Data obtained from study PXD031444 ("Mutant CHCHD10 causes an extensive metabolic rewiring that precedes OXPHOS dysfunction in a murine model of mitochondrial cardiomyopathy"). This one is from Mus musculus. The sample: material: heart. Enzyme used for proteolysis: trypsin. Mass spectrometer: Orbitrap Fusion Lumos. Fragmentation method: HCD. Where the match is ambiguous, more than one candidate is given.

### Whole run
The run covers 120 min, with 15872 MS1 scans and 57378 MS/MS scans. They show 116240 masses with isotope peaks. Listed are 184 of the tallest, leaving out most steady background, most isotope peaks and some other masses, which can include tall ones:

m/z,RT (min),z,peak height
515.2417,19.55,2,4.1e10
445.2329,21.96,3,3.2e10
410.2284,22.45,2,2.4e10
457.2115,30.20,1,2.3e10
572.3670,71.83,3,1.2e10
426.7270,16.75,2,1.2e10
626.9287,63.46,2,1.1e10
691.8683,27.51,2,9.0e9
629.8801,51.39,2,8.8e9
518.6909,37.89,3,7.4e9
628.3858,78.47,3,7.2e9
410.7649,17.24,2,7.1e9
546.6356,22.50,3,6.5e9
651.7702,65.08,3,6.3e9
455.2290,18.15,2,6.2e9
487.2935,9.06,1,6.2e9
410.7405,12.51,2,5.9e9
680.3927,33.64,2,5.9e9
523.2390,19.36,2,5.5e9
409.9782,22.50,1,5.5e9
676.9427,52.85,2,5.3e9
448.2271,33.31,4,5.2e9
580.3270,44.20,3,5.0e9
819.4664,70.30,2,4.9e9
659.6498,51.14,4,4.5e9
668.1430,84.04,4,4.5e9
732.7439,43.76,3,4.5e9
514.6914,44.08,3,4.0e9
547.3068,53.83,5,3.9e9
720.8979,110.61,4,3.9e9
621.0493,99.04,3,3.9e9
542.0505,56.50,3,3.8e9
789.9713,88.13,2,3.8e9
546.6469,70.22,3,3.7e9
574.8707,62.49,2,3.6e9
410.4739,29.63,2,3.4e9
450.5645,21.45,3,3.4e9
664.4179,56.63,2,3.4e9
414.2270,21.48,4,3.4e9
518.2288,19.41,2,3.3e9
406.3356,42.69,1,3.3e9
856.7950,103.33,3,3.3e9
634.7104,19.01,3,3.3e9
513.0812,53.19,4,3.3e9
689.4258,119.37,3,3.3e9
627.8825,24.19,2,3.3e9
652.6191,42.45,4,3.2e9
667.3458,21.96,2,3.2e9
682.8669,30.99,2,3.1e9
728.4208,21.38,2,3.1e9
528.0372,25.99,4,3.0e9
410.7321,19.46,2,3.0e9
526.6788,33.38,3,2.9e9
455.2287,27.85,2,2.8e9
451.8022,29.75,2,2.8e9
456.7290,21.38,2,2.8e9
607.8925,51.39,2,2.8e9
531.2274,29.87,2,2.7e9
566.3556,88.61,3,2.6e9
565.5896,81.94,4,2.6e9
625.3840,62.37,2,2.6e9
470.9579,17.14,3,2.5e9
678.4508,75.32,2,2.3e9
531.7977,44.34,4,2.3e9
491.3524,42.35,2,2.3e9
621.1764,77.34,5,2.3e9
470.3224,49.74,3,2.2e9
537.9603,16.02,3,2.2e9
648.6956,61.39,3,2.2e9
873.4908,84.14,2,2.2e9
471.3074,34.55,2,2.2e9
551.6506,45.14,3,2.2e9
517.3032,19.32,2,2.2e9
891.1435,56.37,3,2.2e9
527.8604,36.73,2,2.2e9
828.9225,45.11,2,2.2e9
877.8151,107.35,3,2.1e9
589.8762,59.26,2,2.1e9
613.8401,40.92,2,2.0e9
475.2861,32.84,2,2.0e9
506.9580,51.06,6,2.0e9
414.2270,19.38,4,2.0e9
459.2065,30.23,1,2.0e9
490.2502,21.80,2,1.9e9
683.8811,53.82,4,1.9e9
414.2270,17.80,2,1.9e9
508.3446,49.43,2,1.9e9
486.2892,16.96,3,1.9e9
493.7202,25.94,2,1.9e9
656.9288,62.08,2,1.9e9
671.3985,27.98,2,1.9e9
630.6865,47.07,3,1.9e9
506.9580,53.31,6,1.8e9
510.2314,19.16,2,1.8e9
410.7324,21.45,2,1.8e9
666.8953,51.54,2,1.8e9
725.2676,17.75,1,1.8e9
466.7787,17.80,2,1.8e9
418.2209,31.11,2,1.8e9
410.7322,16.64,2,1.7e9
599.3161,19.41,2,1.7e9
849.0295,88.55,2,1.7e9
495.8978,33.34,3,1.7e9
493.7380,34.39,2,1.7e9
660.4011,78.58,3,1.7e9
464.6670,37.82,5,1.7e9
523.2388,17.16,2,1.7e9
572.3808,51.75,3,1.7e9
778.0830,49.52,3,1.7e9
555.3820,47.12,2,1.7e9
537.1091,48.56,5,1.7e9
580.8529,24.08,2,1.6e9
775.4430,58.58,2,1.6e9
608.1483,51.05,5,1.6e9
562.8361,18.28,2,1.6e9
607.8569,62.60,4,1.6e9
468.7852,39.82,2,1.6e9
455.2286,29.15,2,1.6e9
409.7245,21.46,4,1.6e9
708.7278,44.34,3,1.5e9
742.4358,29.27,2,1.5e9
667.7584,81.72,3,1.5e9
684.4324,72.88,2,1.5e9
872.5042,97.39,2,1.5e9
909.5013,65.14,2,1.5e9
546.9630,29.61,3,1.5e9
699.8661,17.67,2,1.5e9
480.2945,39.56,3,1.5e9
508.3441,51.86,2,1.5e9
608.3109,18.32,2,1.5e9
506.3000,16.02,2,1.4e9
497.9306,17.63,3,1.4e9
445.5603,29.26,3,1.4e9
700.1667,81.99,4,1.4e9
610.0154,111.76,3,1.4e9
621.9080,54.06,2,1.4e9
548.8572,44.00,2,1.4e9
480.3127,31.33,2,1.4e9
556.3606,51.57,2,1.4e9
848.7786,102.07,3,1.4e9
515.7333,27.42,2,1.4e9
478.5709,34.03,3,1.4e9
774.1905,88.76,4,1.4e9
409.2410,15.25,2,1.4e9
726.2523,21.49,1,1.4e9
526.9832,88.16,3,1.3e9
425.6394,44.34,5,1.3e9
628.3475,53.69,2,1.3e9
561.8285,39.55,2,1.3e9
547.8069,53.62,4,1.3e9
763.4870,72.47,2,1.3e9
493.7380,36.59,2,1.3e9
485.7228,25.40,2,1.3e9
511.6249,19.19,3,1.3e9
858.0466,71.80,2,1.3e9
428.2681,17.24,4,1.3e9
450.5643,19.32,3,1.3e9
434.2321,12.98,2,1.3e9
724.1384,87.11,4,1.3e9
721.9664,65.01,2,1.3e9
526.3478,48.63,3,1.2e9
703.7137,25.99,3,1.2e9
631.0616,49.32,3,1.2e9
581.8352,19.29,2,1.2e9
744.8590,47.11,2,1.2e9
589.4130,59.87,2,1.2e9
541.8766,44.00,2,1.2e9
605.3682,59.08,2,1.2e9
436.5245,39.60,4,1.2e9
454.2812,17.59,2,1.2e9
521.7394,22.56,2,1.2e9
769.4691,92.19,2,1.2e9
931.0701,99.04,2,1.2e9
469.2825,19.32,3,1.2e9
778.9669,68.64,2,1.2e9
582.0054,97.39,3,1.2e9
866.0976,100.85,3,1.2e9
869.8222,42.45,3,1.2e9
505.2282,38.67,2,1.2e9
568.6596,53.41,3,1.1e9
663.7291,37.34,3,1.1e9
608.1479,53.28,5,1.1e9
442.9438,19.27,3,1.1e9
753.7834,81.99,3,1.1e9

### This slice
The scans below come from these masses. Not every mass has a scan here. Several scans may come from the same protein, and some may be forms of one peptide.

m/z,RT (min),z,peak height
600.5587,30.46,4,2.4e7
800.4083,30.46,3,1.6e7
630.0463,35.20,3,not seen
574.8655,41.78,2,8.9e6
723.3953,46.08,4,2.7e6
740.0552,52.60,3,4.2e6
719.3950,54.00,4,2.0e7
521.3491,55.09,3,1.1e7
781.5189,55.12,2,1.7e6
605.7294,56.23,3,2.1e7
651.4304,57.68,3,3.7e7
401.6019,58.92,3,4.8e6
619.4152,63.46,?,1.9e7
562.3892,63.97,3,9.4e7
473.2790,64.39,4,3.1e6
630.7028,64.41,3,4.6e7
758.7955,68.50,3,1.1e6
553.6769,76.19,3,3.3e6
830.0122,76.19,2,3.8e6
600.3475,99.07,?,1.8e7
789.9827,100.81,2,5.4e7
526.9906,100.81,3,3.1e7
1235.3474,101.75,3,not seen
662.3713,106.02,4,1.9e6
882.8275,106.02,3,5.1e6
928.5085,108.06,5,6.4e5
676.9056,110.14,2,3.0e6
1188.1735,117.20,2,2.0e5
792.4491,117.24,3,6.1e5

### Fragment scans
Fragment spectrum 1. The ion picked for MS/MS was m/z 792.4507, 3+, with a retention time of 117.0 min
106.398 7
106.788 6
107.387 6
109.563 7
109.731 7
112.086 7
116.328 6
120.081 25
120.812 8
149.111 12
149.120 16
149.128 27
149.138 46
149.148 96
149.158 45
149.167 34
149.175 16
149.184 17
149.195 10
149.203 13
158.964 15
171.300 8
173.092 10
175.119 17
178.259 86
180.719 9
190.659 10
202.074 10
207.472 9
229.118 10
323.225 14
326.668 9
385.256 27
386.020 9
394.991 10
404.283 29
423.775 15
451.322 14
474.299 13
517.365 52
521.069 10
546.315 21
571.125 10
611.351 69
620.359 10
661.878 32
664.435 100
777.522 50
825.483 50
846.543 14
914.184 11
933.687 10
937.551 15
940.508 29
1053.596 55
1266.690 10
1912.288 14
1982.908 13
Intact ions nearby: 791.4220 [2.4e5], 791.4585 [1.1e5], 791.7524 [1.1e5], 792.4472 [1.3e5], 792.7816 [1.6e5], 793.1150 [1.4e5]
Candidate sequences:
1. (+304.21)-VLFIC(+57.02)TANVIDTIPEPLR (prob. 0.99)
Assigned peaks: 664.44 [b3], 611.35 [y5], 1053.60 [y9], 517.37 [b2], 777.52 [b4], 825.48 [y7], 940.51 [y8], 404.28 [b1], 385.26 [y3], 120.08 [imm(F)], 175.12 [y1], 937.55 [b5], 173.09 [TA internal], 229.12 [ID internal], 112.09 [imm(R-NH3)]

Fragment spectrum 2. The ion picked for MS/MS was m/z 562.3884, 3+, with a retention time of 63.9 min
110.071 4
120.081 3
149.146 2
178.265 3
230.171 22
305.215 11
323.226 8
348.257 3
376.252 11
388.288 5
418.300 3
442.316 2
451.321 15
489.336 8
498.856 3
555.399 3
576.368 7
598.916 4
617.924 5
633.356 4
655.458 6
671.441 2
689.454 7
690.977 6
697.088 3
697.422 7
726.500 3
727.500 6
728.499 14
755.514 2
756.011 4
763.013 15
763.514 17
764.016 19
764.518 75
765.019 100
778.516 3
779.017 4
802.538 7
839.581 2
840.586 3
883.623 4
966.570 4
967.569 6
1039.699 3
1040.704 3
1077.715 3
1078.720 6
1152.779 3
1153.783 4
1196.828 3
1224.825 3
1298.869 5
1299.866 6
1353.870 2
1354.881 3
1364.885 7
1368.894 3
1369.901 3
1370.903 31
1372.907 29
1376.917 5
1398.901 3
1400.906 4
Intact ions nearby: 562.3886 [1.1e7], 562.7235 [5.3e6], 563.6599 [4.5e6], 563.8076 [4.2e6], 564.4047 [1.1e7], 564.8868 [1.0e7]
Candidate sequences:
1. (+304.21)-ALSLLK(+304.21)K(+304.21) (prob. 0.99)
Assigned peaks: 451.32 [y1], 376.25 [b1], 305.22 [whole tag], 489.34 [b2], 689.45 [b4], 802.54 [b5], 576.37 [b3], 655.46 [y6 2+], 617.92 [b6 2+], 883.62 [y2], 598.92 [y5 2+], 348.26 [a1], 498.86 [y3 2+], 1196.83 [y5], 555.40 [y4 2+], 442.32 [y2 2+], 671.44 [b4-H2O]

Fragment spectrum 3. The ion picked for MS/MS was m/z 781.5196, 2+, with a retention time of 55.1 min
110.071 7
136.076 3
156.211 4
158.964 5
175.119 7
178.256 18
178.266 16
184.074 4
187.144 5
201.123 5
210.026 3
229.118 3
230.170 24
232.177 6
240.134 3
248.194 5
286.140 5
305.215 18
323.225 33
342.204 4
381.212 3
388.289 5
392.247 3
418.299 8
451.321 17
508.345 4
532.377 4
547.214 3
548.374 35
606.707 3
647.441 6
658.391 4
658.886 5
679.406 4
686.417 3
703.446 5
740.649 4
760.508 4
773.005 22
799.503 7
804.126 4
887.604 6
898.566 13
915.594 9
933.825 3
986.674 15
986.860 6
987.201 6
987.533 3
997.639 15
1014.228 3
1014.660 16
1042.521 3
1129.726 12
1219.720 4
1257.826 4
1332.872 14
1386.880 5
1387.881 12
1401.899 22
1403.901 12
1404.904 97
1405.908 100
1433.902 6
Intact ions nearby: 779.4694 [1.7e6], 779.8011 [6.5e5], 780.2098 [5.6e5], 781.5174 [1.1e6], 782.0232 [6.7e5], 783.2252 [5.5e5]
Candidate sequences:
1. (+304.21)-LRELVVPK(+304.21) (prob. 0.98)
Assigned peaks: 548.37 [y2], 773.01 [precursor-NH3 2+], 305.22 [whole tag], 451.32 [y1], 1014.66 [b6], 997.64 [b6-NH3], 986.67 [a6], 898.57 [b5-NH3], 915.59 [b5], 418.30 [b1], 799.50 [b4-NH3], 647.44 [y3], 887.60 [a5], 703.45 [b3], 342.20 [ELV internal], 686.42 [b3-NH3]

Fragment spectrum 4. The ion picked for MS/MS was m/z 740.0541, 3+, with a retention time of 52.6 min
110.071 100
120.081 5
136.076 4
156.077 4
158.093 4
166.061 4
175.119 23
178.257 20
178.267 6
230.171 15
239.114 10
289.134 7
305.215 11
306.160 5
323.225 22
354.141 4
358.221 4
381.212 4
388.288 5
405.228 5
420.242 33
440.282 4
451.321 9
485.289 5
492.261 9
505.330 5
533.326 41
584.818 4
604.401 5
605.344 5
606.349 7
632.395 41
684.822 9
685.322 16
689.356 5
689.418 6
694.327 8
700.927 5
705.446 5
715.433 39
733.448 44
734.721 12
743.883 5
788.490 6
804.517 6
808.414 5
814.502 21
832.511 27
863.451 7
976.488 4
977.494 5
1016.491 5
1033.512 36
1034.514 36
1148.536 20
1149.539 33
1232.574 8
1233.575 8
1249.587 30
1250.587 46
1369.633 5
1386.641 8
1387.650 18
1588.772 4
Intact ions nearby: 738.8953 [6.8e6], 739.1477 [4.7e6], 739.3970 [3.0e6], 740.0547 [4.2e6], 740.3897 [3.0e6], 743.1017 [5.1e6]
Candidate sequences:
1. (+304.21)-DLVTVHTDGNEQLSVMR (prob. 0.99)
Assigned peaks: 110.07 [imm(H)], 1250.59 [y11 isotope], 733.45 [b4], 533.33 [b2], 632.40 [b3], 715.43 [b4-H2O], 1033.51 [y9], 1034.51 [y9 isotope], 420.24 [b1], 1249.59 [y11], 832.51 [b5], 175.12 [y1], 814.50 [b5-H2O], 1148.54 [y10], 305.22 [whole tag], 239.11 [HT internal], 492.26 [y4], 684.82 [y12-H2O 2+], 1386.64 [y12], 289.13 [y2-NH3], 804.52 [a5], 605.34 [y5], 485.29 [b6 2+], 977.49 [y8 isotope], 505.33 [a2], 306.16 [y2], 1016.49 [y9-NH3], 604.40 [a3], 405.23 [y3], 705.45 [a4], 976.49 [y8], 158.09 [y1-NH3], 354.14 [HTD internal]

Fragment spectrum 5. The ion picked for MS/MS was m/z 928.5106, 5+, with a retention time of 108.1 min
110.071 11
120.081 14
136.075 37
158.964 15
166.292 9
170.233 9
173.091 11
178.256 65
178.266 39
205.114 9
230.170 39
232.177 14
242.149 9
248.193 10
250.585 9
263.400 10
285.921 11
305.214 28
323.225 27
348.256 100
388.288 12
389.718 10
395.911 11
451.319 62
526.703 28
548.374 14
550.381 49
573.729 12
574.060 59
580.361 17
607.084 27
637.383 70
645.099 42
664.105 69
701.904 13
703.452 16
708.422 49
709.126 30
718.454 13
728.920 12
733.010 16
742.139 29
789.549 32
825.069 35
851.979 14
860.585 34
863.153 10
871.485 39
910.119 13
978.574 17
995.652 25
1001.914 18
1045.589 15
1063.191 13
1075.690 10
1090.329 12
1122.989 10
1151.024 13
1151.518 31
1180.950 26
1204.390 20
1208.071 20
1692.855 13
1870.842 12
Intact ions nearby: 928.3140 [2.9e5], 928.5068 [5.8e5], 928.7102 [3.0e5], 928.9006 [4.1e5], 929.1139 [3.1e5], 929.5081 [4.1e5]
Candidate sequences: no confident match

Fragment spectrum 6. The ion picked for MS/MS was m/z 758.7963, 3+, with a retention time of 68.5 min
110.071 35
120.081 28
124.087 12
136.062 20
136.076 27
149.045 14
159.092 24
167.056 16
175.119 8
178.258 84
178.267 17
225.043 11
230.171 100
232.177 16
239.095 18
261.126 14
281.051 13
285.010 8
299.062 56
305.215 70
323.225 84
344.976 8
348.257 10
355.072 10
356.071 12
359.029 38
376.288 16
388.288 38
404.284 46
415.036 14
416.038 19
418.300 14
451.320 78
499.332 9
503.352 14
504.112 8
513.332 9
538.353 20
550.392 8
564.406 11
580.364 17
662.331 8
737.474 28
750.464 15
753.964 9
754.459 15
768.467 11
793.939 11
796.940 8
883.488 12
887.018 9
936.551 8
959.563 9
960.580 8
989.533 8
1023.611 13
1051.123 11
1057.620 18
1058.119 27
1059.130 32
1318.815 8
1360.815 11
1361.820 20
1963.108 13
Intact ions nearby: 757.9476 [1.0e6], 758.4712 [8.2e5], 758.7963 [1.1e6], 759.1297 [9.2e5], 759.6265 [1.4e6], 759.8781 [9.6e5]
Candidate sequences:
1. (+304.21)-VVGAQSLK(+304.21)DMVSK(+304.21) (prob. 0.99)
Assigned peaks: 451.32 [y1], 305.22 [whole tag], 404.28 [b1], 538.35 [y2], 376.29 [a1], 754.46 [b9 2+ isotope], 503.35 [b2], 883.49 [y5], 768.47 [y4], 753.96 [b9 2+]

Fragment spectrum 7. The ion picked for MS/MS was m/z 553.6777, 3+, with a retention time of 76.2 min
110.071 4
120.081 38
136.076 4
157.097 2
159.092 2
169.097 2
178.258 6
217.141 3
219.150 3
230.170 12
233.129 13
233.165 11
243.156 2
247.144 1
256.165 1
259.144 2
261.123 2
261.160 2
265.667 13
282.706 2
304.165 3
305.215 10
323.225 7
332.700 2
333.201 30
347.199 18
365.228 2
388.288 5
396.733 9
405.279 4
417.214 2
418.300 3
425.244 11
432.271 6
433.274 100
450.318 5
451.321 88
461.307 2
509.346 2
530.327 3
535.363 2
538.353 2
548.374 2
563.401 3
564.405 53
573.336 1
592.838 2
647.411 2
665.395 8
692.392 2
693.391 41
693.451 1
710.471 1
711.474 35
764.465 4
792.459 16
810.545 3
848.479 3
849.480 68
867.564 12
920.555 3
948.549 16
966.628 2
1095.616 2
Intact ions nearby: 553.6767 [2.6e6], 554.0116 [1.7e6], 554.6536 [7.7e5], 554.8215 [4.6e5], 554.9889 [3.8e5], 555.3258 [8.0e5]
Candidate sequences:
1. (+304.21)-QPYVGVFLK(+304.21) (prob. 0.99)
Assigned peaks: 433.27 [b1], 451.32 [y1], 849.48 [b5], 564.41 [y2], 693.39 [b3], 120.08 [imm(F)], 711.47 [y3], 792.46 [b4], 948.55 [b6], 233.13 [PY-CO internal], 867.56 [y5], 233.17 [FL-CO internal], 305.22 [whole tag], 665.40 [a3], 405.28 [a1], 136.08 [imm(Y)], 764.47 [a4], 304.17 [GVF internal], 530.33 [b2], 920.56 [a6], 219.15 [VF-CO internal], 810.55 [y4], 417.21 [PYVG internal], 157.10 [VG internal], 261.16 [FL internal], 1095.62 [b7], 282.71 [y2 2+], 261.12 [PY internal], 966.63 [y6], 247.14 [VF internal], 256.17 [VGV internal]

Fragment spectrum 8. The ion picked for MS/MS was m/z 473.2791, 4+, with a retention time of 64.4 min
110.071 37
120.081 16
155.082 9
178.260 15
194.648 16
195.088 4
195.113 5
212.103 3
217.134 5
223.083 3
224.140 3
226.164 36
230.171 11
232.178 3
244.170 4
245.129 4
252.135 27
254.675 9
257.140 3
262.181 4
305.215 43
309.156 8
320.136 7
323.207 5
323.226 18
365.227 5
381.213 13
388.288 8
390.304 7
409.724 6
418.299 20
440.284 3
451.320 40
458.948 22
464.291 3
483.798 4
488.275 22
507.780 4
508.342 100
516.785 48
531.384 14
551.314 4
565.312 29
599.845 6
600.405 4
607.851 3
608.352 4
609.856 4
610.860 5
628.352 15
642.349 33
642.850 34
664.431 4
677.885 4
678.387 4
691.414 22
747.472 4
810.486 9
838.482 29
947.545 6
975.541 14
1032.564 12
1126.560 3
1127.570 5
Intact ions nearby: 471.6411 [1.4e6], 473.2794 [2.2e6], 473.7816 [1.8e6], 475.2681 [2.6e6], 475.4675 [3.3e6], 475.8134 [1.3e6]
Candidate sequences:
1. (+304.21)-ILC(+57.02)FHGPPGVGK(+304.21) (prob. 0.99)
Assigned peaks: 508.34 [y2], 516.79 [b6 2+], 305.22 [whole tag], 451.32 [y1], 110.07 [imm(H)], 226.16 [y1 2+], 642.85 [b9 2+ isotope], 642.35 [b9 2+], 565.31 [b7 2+], 838.48 [b4], 252.14 [GPP internal], 488.28 [b5 2+], 691.41 [b3], 418.30 [b1], 120.08 [imm(F)], 975.54 [b5], 531.38 [b2], 1032.56 [b6], 810.49 [a4], 254.68 [y2 2+], 155.08 [GP internal], 309.16 [GPPG internal], 390.30 [a1], 947.55 [a5], 195.11 [PP internal], 195.09 [HG internal], 507.78 [b6-H2O 2+], 664.43 [y4]

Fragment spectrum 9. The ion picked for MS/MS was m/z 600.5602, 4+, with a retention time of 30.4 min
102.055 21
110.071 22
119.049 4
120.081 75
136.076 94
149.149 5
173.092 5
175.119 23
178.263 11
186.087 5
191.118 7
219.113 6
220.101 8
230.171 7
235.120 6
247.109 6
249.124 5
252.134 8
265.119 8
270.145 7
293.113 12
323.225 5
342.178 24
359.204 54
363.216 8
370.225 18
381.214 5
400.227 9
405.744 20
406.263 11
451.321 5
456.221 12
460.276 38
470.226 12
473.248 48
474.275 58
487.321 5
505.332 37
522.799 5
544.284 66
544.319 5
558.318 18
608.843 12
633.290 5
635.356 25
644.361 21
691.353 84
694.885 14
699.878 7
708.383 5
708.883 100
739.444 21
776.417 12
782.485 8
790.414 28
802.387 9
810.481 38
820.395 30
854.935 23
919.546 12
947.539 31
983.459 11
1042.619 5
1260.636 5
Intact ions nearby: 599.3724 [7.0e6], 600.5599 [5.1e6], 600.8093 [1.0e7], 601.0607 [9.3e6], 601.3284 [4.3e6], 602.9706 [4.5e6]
Candidate sequences:
1. (+304.21)-TVPHAHPATAEYEFANPSR (prob. 0.99)
Assigned peaks: 708.88 [b11 2+], 136.08 [imm(Y)], 691.35 [y6], 120.08 [imm(F)], 544.28 [y5], 474.28 [b6 2+], 359.20 [y3], 473.25 [y4], 810.48 [b5], 505.33 [b2], 947.54 [b6], 820.40 [y7], 790.41 [b12 2+], 635.36 [b10-H2O 2+], 342.18 [y3-NH3], 854.94 [b13 2+], 175.12 [y1], 110.07 [imm(H)], 644.36 [b10 2+], 102.06 [imm(E)], 739.44 [b4], 405.74 [b5 2+], 370.23 [b4 2+], 558.32 [b8 2+], 293.11 [EY internal], 470.23 [PATAE internal], 608.84 [b9 2+], 919.55 [a6], 456.22 [y4-NH3], 983.46 [y8], 406.26 [b1], 802.39 [y7-H2O], 265.12 [EY-CO internal], 782.49 [a5], 252.13 [PAT-H2O internal], 270.15 [PAT internal], 699.88 [b11-H2O 2+], 191.12 [FA-CO internal], 219.11 [FA internal], 235.12 [PH internal], 522.80 [b7 2+], 487.32 [b2-H2O], 186.09 [AN internal], 173.09 [AT internal], 633.29 [PATAEY internal]

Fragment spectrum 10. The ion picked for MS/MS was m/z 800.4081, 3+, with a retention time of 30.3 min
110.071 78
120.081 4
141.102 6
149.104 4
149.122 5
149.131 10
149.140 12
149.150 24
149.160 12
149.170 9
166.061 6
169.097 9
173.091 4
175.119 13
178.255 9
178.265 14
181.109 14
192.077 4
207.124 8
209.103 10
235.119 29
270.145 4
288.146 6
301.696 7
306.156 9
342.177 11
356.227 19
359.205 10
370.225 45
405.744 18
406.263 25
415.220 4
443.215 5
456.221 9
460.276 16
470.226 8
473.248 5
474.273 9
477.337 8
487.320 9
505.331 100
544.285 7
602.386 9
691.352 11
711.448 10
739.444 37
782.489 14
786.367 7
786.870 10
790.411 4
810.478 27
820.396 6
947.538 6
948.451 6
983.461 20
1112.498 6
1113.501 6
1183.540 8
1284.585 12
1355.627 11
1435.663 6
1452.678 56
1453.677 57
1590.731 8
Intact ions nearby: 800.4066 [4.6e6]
Same neutral mass as scan 9, at another charge and at about the same time. The peaks in common include that scan's b12 2+, y1, y3, y4, y5, y6, y7 and y8.
Candidate sequences:
1. (+304.21)-TVPHAHPATAEYEFANPSR (prob. 0.99)
Assigned peaks: 505.33 [b2], 110.07 [imm(H)], 1453.68 [y13 isotope], 1452.68 [y13], 370.23 [b4 2+], 739.44 [b4], 235.12 [PH internal], 810.48 [b5], 406.26 [b1], 983.46 [y8], 405.74 [b5 2+], 782.49 [a5], 181.11 [HA-CO internal], 175.12 [y1], 1284.59 [y11], 691.35 [y6], 342.18 [y3-NH3], 1355.63 [y12], 711.45 [a4], 786.87 [y14-H2O 2+ isotope], 209.10 [HA internal], 359.21 [y3], 169.10 [PA internal], 602.39 [b3], 487.32 [b2-H2O], 456.22 [y4-NH3], 474.27 [b6 2+], 306.16 [PHA internal], 207.12 [PH-CO internal], 1183.54 [y10], 470.23 [PATAE internal], 477.34 [a2], 544.29 [y5], 786.37 [y14-H2O 2+], 1435.66 [y13-NH3], 1113.50 [y9 isotope], 1112.50 [y9], 820.40 [y7], 947.54 [b6], 141.10 [PA-CO internal], 473.25 [y4], 443.22 [PHAH internal], 270.15 [PAT internal], 173.09 [AT internal], 120.08 [imm(F)], 790.41 [b12 2+]

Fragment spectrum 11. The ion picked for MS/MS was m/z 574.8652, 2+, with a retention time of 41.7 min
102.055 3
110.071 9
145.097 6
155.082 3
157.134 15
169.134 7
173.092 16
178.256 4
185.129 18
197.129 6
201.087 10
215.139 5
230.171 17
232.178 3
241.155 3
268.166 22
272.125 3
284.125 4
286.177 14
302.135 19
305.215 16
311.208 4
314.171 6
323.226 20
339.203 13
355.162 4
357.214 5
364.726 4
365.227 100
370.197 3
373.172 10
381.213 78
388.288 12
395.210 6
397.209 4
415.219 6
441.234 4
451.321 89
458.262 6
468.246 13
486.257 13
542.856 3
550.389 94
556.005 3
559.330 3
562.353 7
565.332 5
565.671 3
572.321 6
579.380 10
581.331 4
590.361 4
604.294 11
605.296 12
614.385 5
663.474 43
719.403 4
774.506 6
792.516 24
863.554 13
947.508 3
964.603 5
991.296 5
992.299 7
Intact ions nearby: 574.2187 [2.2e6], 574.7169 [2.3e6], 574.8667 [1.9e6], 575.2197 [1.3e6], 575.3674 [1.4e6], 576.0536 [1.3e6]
Candidate sequences:
1. ALTAEIVK(+304.21) (prob. 0.99)
Assigned peaks: 550.39 [y2], 451.32 [y1], 663.47 [y3], 792.52 [y4], 268.17 [b3-H2O], 302.14 [TAE internal], 185.13 [b2], 305.22 [whole tag], 173.09 [TA internal], 157.13 [a2], 286.18 [b3], 339.20 [b4-H2O], 486.26 [b5], 863.55 [y5], 468.25 [b5-H2O], 201.09 [AE internal], 314.17 [AEI internal], 774.51 [y4-H2O], 145.10 [TA-CO internal], 415.22 [LTAE internal], 197.13 [LT-H2O internal], 458.26 [a5], 215.14 [LT internal], 357.21 [b4], 964.60 [y6], 284.13 [TAE-H2O internal], 581.33 [b6-H2O], 155.08 [TA-H2O internal], 102.06 [imm(E)]

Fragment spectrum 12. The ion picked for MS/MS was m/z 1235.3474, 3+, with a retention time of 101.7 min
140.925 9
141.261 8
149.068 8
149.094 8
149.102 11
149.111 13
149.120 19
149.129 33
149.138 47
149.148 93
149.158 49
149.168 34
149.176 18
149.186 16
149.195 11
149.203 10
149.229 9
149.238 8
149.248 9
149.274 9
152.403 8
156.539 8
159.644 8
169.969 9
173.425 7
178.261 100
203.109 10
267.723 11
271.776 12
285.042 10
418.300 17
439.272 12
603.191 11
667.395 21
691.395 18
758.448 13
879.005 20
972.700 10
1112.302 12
Candidate sequences: no peptide assigned

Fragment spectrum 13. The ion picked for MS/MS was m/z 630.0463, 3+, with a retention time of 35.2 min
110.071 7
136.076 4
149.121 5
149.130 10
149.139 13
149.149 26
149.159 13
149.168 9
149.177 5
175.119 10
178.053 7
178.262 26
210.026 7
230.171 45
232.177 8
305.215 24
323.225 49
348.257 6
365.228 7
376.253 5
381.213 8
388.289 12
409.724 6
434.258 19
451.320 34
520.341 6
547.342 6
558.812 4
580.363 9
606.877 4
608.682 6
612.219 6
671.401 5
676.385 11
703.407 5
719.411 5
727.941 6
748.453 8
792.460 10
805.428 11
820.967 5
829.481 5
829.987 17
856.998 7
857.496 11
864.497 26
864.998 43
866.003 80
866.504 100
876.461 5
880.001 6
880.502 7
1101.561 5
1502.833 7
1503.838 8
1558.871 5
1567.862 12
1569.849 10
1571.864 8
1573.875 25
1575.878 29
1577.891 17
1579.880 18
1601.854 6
Candidate sequences:
1. (+304.21)-ELEEAK(+304.21)EK(+304.21) (prob. 0.90)
Assigned peaks: 451.32 [y1], 305.22 [whole tag], 434.26 [b1], 676.39 [b3], 805.43 [b4], 580.36 [y2], 727.94 [y7 2+], 547.34 [b2], 876.46 [b5], 719.41 [b7 2+], 671.40 [y6 2+], 606.88 [y5 2+]

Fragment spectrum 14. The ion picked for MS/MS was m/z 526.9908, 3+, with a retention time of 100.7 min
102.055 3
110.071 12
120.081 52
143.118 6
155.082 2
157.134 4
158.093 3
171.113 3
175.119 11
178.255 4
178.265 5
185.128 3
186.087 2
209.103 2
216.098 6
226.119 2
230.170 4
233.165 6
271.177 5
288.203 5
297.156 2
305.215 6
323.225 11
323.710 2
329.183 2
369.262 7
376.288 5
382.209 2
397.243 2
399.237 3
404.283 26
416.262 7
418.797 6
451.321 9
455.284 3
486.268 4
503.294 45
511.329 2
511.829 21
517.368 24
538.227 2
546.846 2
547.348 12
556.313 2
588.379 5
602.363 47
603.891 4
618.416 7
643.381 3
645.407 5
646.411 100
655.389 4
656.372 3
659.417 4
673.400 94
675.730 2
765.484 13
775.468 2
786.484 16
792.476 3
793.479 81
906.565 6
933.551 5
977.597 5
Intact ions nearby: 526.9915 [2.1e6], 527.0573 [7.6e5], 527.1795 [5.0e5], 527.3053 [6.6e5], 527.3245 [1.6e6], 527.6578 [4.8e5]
Candidate sequences:
1. (+304.21)-VLEFIAVSQLR (prob. 0.99)
Assigned peaks: 646.41 [b3], 673.40 [y6], 793.48 [b4], 120.08 [imm(F)], 602.36 [y5], 503.29 [y4], 404.28 [b1], 517.37 [b2], 786.48 [y7], 765.48 [a4], 175.12 [y1], 416.26 [y3], 618.42 [a3], 143.12 [AV-CO internal], 906.57 [b5], 216.10 [SQ internal], 305.22 [whole tag], 933.55 [y8], 376.29 [a1], 977.60 [b6], 288.20 [y2], 271.18 [y2-NH3], 157.13 [IA-CO internal], 486.27 [y4-NH3], 655.39 [y6-H2O], 158.09 [y1-NH3], 102.06 [imm(E)], 171.11 [AV internal], 185.13 [IA internal], 656.37 [y6-NH3], 399.24 [y3-NH3], 329.18 [SQL internal], 775.47 [b4-H2O]

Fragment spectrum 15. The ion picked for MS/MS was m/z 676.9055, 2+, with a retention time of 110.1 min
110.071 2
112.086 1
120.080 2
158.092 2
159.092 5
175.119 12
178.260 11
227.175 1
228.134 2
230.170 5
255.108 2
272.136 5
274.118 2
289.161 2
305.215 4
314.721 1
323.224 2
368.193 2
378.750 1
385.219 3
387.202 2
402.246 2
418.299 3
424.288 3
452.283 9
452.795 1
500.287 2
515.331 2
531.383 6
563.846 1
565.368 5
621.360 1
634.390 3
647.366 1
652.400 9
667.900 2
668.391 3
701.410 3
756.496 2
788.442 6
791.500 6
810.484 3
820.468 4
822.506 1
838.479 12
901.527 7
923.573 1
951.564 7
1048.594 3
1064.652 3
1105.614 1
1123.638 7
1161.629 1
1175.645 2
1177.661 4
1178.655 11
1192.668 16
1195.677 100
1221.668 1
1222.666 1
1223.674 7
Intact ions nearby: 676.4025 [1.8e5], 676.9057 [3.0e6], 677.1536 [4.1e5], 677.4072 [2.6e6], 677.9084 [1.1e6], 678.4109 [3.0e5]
Candidate sequences:
1. (+304.21)-FLSWILNR (prob. 0.99)
Assigned peaks: 175.12 [y1], 838.48 [b4], 652.40 [b3], 452.28 [b1], 951.56 [b5], 901.53 [y7], 788.44 [y6], 272.14 [y2-NH3], 565.37 [b2], 159.09 [imm(W)], 820.47 [b4-H2O], 305.22 [whole tag], 634.39 [b3-H2O], 1064.65 [b6], 424.29 [a1], 668.39 [precursor-NH3 2+], 701.41 [y5], 810.48 [a4], 385.22 [y3-NH3], 289.16 [y2], 387.20 [LSW internal], 667.90 [precursor-H2O 2+], 500.29 [LSWI internal], 402.25 [y3], 120.08 [imm(F)], 515.33 [y4], 158.09 [y1-NH3], 112.09 [imm(R-NH3)], 923.57 [a5]

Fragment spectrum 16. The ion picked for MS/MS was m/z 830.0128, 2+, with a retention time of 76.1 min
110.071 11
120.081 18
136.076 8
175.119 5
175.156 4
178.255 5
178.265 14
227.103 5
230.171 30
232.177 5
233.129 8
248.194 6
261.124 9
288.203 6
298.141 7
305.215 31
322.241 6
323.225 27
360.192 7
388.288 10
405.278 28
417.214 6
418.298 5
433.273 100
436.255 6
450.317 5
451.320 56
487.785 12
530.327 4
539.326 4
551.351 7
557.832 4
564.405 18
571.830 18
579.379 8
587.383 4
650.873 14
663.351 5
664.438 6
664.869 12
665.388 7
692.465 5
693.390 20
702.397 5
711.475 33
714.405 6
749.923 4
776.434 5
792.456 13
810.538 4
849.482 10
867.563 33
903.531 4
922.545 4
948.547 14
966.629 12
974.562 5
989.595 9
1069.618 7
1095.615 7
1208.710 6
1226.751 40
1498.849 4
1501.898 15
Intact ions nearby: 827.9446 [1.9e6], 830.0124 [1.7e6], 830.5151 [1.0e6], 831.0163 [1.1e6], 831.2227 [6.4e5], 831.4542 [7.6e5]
Same neutral mass as scan 7, at another charge and at about the same time. Shared peaks include scan 7's b6, b7, y1, y2, y3, y4, y5 and y6.
Candidate sequences:
1. (+304.21)-QPYVGVFLK(+304.21) (prob. 0.99)
Assigned peaks: 433.27 [b1], 451.32 [y1], 1226.75 [y8], 711.48 [y3], 867.56 [y5], 305.22 [whole tag], 405.28 [a1], 693.39 [b3], 120.08 [imm(F)], 564.41 [y2], 948.55 [b6], 792.46 [b4], 966.63 [y6], 849.48 [b5], 261.12 [PY internal], 136.08 [imm(Y)], 233.13 [PY-CO internal], 360.19 [PYV internal], 665.39 [a3], 1095.62 [b7], 1208.71 [b8], 417.21 [PYVG internal], 663.35 [PYVGVF internal], 810.54 [y4], 530.33 [b2]

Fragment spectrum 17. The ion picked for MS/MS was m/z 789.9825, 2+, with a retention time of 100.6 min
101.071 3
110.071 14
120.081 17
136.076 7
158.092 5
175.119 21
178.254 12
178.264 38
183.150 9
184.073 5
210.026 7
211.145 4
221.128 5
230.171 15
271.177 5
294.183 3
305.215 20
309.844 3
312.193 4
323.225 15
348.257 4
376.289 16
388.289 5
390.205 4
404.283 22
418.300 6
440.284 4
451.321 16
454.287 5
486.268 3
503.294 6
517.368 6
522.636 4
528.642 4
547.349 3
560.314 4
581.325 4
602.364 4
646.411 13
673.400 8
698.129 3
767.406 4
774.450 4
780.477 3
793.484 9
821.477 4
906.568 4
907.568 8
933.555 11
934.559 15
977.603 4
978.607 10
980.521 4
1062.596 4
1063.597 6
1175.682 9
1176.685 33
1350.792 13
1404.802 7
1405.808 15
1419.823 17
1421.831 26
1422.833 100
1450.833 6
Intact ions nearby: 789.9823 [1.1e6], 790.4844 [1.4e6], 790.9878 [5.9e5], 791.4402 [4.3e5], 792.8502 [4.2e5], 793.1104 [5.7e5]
The same neutral mass as scan 14, at another charge and at about the same time. Shared peaks include scan 14's b4, b5, b6, y1, y4, y5, y6 and y8.
Candidate sequences:
1. (+304.21)-VLEFIAVSQLR (prob. 0.99)
Assigned peaks: 404.28 [b1], 175.12 [y1], 305.22 [whole tag], 120.08 [imm(F)], 376.29 [a1], 646.41 [b3], 933.56 [y8], 1175.68 [y10], 793.48 [b4], 673.40 [y6], 503.29 [y4], 517.37 [b2], 158.09 [y1-NH3], 271.18 [y2-NH3], 1062.60 [y9], 906.57 [b5], 977.60 [b6], 602.36 [y5], 390.21 [LEF internal], 486.27 [y4-NH3], 101.07 [imm(Q)]

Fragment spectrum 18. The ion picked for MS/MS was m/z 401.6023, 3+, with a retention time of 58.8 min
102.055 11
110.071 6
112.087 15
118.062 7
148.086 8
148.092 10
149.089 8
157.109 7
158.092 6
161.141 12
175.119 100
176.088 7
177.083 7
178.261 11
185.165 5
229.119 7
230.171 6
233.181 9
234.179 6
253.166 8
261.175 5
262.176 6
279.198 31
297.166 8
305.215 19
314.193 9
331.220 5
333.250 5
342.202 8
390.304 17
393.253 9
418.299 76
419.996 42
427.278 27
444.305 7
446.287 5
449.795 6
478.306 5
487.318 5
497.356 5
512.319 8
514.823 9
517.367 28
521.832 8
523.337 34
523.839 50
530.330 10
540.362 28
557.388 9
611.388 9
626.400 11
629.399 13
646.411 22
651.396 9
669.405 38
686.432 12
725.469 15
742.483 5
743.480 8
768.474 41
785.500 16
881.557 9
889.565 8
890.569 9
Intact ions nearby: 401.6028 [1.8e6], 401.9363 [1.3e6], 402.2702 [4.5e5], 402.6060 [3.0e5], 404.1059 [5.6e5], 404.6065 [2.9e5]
Candidate sequences:
1. (+304.21)-LVELLRR (prob. 0.99)
Assigned peaks: 175.12 [y1], 418.30 [b1], 768.47 [y6-NH3], 669.41 [y5-NH3], 279.20 [y4 2+], 540.36 [y4-NH3], 517.37 [b2], 427.28 [y3-NH3], 646.41 [b3], 305.22 [whole tag], 390.30 [a1], 785.50 [y6], 112.09 [imm(R-NH3)], 686.43 [y5], 102.06 [imm(E)], 314.19 [y2-NH3], 393.25 [y6 2+], 557.39 [y4], 342.20 [VEL internal], 512.32 [ELLR internal], 229.12 [VE internal], 157.11 [y1-H2O], 444.31 [y3], 158.09 [y1-NH3], 331.22 [y2]

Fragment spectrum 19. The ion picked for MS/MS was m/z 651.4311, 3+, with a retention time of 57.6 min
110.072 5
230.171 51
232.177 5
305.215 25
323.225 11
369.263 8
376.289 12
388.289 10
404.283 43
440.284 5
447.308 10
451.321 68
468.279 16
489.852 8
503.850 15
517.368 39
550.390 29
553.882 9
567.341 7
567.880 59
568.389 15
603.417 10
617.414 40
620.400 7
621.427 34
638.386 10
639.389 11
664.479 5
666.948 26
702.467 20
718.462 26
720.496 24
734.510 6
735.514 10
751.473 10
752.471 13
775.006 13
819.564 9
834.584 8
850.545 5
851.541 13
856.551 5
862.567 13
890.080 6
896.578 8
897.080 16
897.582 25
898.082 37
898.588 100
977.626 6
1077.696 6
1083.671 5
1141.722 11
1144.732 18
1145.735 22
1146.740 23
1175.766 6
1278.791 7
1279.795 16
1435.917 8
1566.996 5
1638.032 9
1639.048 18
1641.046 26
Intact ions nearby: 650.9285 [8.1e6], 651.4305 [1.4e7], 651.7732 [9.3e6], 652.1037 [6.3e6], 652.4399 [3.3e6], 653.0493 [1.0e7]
Candidate sequences:
1. (+304.21)-VLPVGGIK(+304.21)EK(+304.21) (prob. 0.90)
Assigned peaks: 451.32 [y1], 404.28 [b1], 517.37 [b2], 718.46 [y8 2+], 305.22 [whole tag], 775.01 [y9 2+], 376.29 [a1], 1435.92 [y8], 620.40 [y6 2+]

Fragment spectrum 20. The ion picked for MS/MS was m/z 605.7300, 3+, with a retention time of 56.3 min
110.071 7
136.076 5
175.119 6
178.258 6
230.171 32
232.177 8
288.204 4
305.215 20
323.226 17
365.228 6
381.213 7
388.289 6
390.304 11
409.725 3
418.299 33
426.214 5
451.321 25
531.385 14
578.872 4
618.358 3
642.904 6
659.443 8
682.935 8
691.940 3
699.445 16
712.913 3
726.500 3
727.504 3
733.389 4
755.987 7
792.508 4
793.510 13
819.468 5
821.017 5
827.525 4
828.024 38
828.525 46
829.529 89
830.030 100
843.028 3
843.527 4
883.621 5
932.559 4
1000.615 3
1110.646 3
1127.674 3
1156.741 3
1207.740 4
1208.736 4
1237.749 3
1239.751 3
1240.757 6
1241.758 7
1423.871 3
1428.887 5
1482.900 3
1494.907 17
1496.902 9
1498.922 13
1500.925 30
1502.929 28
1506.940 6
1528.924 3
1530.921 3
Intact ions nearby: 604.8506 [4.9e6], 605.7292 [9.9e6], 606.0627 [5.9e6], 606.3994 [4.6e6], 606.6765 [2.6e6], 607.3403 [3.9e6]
Candidate sequences:
1. (+304.21)-IIQC(+57.02)LK(+304.21)K(+304.21) (prob. 0.99)
Assigned peaks: 418.30 [b1], 451.32 [y1], 305.22 [whole tag], 699.45 [y6 2+], 531.39 [b2], 390.30 [a1], 659.44 [b3], 682.94 [b6 2+], 642.90 [y5 2+], 819.47 [b4], 883.62 [y2], 578.87 [y4 2+], 932.56 [b5], 1156.74 [y4]

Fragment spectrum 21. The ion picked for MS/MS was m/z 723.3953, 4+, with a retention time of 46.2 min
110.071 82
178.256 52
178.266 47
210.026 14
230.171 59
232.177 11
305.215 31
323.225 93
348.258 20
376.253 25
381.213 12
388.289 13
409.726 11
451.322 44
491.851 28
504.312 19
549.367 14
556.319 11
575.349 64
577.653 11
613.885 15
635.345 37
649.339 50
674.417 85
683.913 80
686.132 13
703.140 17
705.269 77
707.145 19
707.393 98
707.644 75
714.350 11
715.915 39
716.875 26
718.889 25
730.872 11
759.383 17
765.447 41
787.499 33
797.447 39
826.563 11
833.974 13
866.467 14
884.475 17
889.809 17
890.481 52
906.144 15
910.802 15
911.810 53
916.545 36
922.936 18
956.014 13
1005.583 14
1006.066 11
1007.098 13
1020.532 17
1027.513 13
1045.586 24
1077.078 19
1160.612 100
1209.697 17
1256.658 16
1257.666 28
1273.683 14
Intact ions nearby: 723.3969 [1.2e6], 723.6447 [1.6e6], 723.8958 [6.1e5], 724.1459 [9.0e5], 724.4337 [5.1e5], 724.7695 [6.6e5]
Candidate sequences:
1. (+304.21)-AQAVLEEDHYGM(+15.99)EDVK(+304.21)K(+304.21) (prob. 0.99)
Assigned peaks: 1160.61 [b8], 707.39 [precursor-CH4SO 4+], 674.42 [b4], 110.07 [imm(H)], 683.91 [y7-CH4SO 2+], 707.64 [precursor-CH4SO 4+ isotope], 575.35 [b3], 649.34 [b9 2+], 451.32 [y1], 765.45 [y8-CH4SO 2+], 715.92 [y7 2+], 797.45 [y8 2+], 916.55 [b6], 787.50 [b5], 305.22 [whole tag], 491.85 [y3 2+], 718.89 [precursor-H2O 4+], 376.25 [b1], 1045.59 [b7], 348.26 [a1], 504.31 [b2], 759.38 [b11 2+], 613.89 [y5 2+], 549.37 [y4 2+], 577.65 [y9 3+], 730.87 [b10 2+]

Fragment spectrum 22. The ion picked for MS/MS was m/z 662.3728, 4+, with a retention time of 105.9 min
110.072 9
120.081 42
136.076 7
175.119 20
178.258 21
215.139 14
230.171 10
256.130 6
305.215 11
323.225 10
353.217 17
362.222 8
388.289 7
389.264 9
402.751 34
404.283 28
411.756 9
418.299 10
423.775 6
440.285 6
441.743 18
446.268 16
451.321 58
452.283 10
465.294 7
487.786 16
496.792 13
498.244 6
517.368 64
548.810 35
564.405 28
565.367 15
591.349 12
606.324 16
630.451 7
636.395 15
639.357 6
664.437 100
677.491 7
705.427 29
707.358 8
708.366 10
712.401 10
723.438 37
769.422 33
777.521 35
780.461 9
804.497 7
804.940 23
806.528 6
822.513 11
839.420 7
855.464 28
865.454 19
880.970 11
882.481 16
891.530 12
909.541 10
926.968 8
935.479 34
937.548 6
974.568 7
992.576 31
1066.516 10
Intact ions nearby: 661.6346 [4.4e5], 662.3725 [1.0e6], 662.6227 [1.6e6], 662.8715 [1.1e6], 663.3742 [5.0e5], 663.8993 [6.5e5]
Compared with scan 1, the neutral mass is about 271.13 Da heavier. The peaks in common include that scan's b1, b2, b3, b4, b5 and y1. Moved by the same mass: scan 1's y5 to 882.48 (y7 here).
Candidate sequences:
1. (+304.21)-VLFIC(+57.02)TANVIDTIPEPLRDR (prob. 0.99)
Assigned peaks: 664.44 [b3], 517.37 [b2], 120.08 [imm(F)], 548.81 [y9 2+], 777.52 [b4], 935.48 [y16 2+], 769.42 [y13 2+], 404.28 [b1], 855.46 [y15 2+], 804.94 [y14 2+], 175.12 [y1], 865.45 [y7-NH3], 441.74 [y7 2+], 882.48 [y7], 606.32 [y10 2+], 215.14 [TI internal], 305.22 [whole tag], 712.40 [y12 2+], 708.37 [PEPLRD internal], 926.97 [y16-NH3 2+], 937.55 [b5], 639.36 [y5-NH3]

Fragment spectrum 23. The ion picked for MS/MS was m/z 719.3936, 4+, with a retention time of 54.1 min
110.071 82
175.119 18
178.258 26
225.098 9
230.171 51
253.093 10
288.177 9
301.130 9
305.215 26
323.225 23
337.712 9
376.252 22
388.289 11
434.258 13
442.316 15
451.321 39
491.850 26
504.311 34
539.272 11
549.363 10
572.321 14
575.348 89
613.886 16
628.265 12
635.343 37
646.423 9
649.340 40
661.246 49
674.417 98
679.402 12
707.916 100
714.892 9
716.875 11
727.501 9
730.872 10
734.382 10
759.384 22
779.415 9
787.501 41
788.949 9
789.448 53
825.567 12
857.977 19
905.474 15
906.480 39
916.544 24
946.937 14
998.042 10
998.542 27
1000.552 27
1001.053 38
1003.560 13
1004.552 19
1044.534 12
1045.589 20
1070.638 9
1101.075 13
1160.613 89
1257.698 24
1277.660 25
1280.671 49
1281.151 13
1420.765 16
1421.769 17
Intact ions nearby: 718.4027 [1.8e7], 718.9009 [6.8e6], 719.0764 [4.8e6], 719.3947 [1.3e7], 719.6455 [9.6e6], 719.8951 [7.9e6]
Relative to scan 21, the neutral mass is about 16.01 Da lighter. Shared peaks include scan 21's b8, b9 2+, b10 2+, b11 2+, y1, y3 2+, y4 2+ and y5 2+. Moved by the same mass, divided by the ion's charge: scan 21's y7 2+ to 707.92, y8 2+ to 789.45, y9 3+ to 572.32.
Candidate sequences:
1. (+304.21)-AQAVLEEDHYGMEDVK(+304.21)K(+304.21) (prob. 0.99)
Assigned peaks: 707.92 [y7 2+], 674.42 [b4], 1160.61 [b8], 575.35 [b3], 110.07 [imm(H)], 789.45 [y8 2+], 787.50 [b5], 649.34 [b9 2+], 451.32 [y1], 906.48 [y10-H2O 2+], 504.31 [b2], 491.85 [y3 2+], 305.22 [whole tag], 916.54 [b6], 376.25 [b1], 759.38 [b11 2+], 1045.59 [b7], 857.98 [y9 2+], 613.89 [y5 2+], 442.32 [y2 2+], 946.94 [b14 2+], 572.32 [y9 3+], 1101.08 [y13 2+], 679.40 [y6 2+], 1044.53 [y12 2+], 549.36 [y4 2+], 253.09 [DH internal], 730.87 [b10 2+], 734.38 [y13 3+], 646.42 [a4], 714.89 [precursor-H2O 4+], 225.10 [DH-CO internal], 301.13 [HY internal]

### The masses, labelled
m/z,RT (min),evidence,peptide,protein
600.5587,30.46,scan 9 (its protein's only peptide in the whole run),(+304.21)-TVPHAHPATAEYEFANPSR,Hspb2 (rests on one peptide)
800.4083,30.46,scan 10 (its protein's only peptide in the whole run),(+304.21)-TVPHAHPATAEYEFANPSR,Hspb2 (rests on one peptide)
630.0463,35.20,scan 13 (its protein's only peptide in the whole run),(+304.21)-ELEEAK(+304.21)EK(+304.21),Ncbp1 (rests on one peptide)
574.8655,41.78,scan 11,ALTAEIVK(+304.21),Lonp1
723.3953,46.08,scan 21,(+304.21)-AQAVLEEDHYGM(+15.99)EDVK(+304.21)K(+304.21),Lonp1
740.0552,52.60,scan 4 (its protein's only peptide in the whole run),(+304.21)-DLVTVHTDGNEQLSVMR,Eml1 (rests on one peptide)
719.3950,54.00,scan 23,(+304.21)-AQAVLEEDHYGMEDVK(+304.21)K(+304.21),Lonp1
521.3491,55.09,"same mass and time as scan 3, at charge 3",(+304.21)-LRELVVPK(+304.21),Lonp1
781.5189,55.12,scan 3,(+304.21)-LRELVVPK(+304.21),Lonp1
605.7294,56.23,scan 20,(+304.21)-IIQC(+57.02)LK(+304.21)K(+304.21),Lonp1
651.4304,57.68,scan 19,(+304.21)-VLPVGGIK(+304.21)EK(+304.21),Lonp1
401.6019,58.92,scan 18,(+304.21)-LVELLRR,Lonp1
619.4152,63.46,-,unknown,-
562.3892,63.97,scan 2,(+304.21)-ALSLLK(+304.21)K(+304.21),Lonp1
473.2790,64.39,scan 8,(+304.21)-ILC(+57.02)FHGPPGVGK(+304.21),Lonp1
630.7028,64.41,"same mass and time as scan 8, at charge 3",(+304.21)-ILC(+57.02)FHGPPGVGK(+304.21),Lonp1
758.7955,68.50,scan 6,(+304.21)-VVGAQSLK(+304.21)DMVSK(+304.21),Pgd
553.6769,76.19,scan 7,(+304.21)-QPYVGVFLK(+304.21),Lonp1
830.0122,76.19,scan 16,(+304.21)-QPYVGVFLK(+304.21),Lonp1
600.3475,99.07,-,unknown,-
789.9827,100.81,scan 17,(+304.21)-VLEFIAVSQLR,Lonp1
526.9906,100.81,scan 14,(+304.21)-VLEFIAVSQLR,Lonp1
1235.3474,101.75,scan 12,unknown,-
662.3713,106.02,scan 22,(+304.21)-VLFIC(+57.02)TANVIDTIPEPLRDR,Lonp1
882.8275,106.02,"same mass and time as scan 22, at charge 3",(+304.21)-VLFIC(+57.02)TANVIDTIPEPLRDR,Lonp1
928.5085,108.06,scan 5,unknown,-
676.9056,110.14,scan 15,(+304.21)-FLSWILNR,Nars1
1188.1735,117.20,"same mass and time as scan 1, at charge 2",(+304.21)-VLFIC(+57.02)TANVIDTIPEPLR,Lonp1
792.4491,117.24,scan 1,(+304.21)-VLFIC(+57.02)TANVIDTIPEPLR,Lonp1

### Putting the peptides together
- Scans 1, 2, 3, 7, 8, 11, 14, 16, 17, 18, 19, 20, 21, 22 and 23: 12 peptides of Lon protease homolog, mitochondrial (Lonp1, Q8CGK3). These scans cover residues 137-143, 149-157, 280-287, 351-357, 414-421, 472-488, 490-500, 507-518, 562-568, 622-641 and 878-887 of its 949 residues.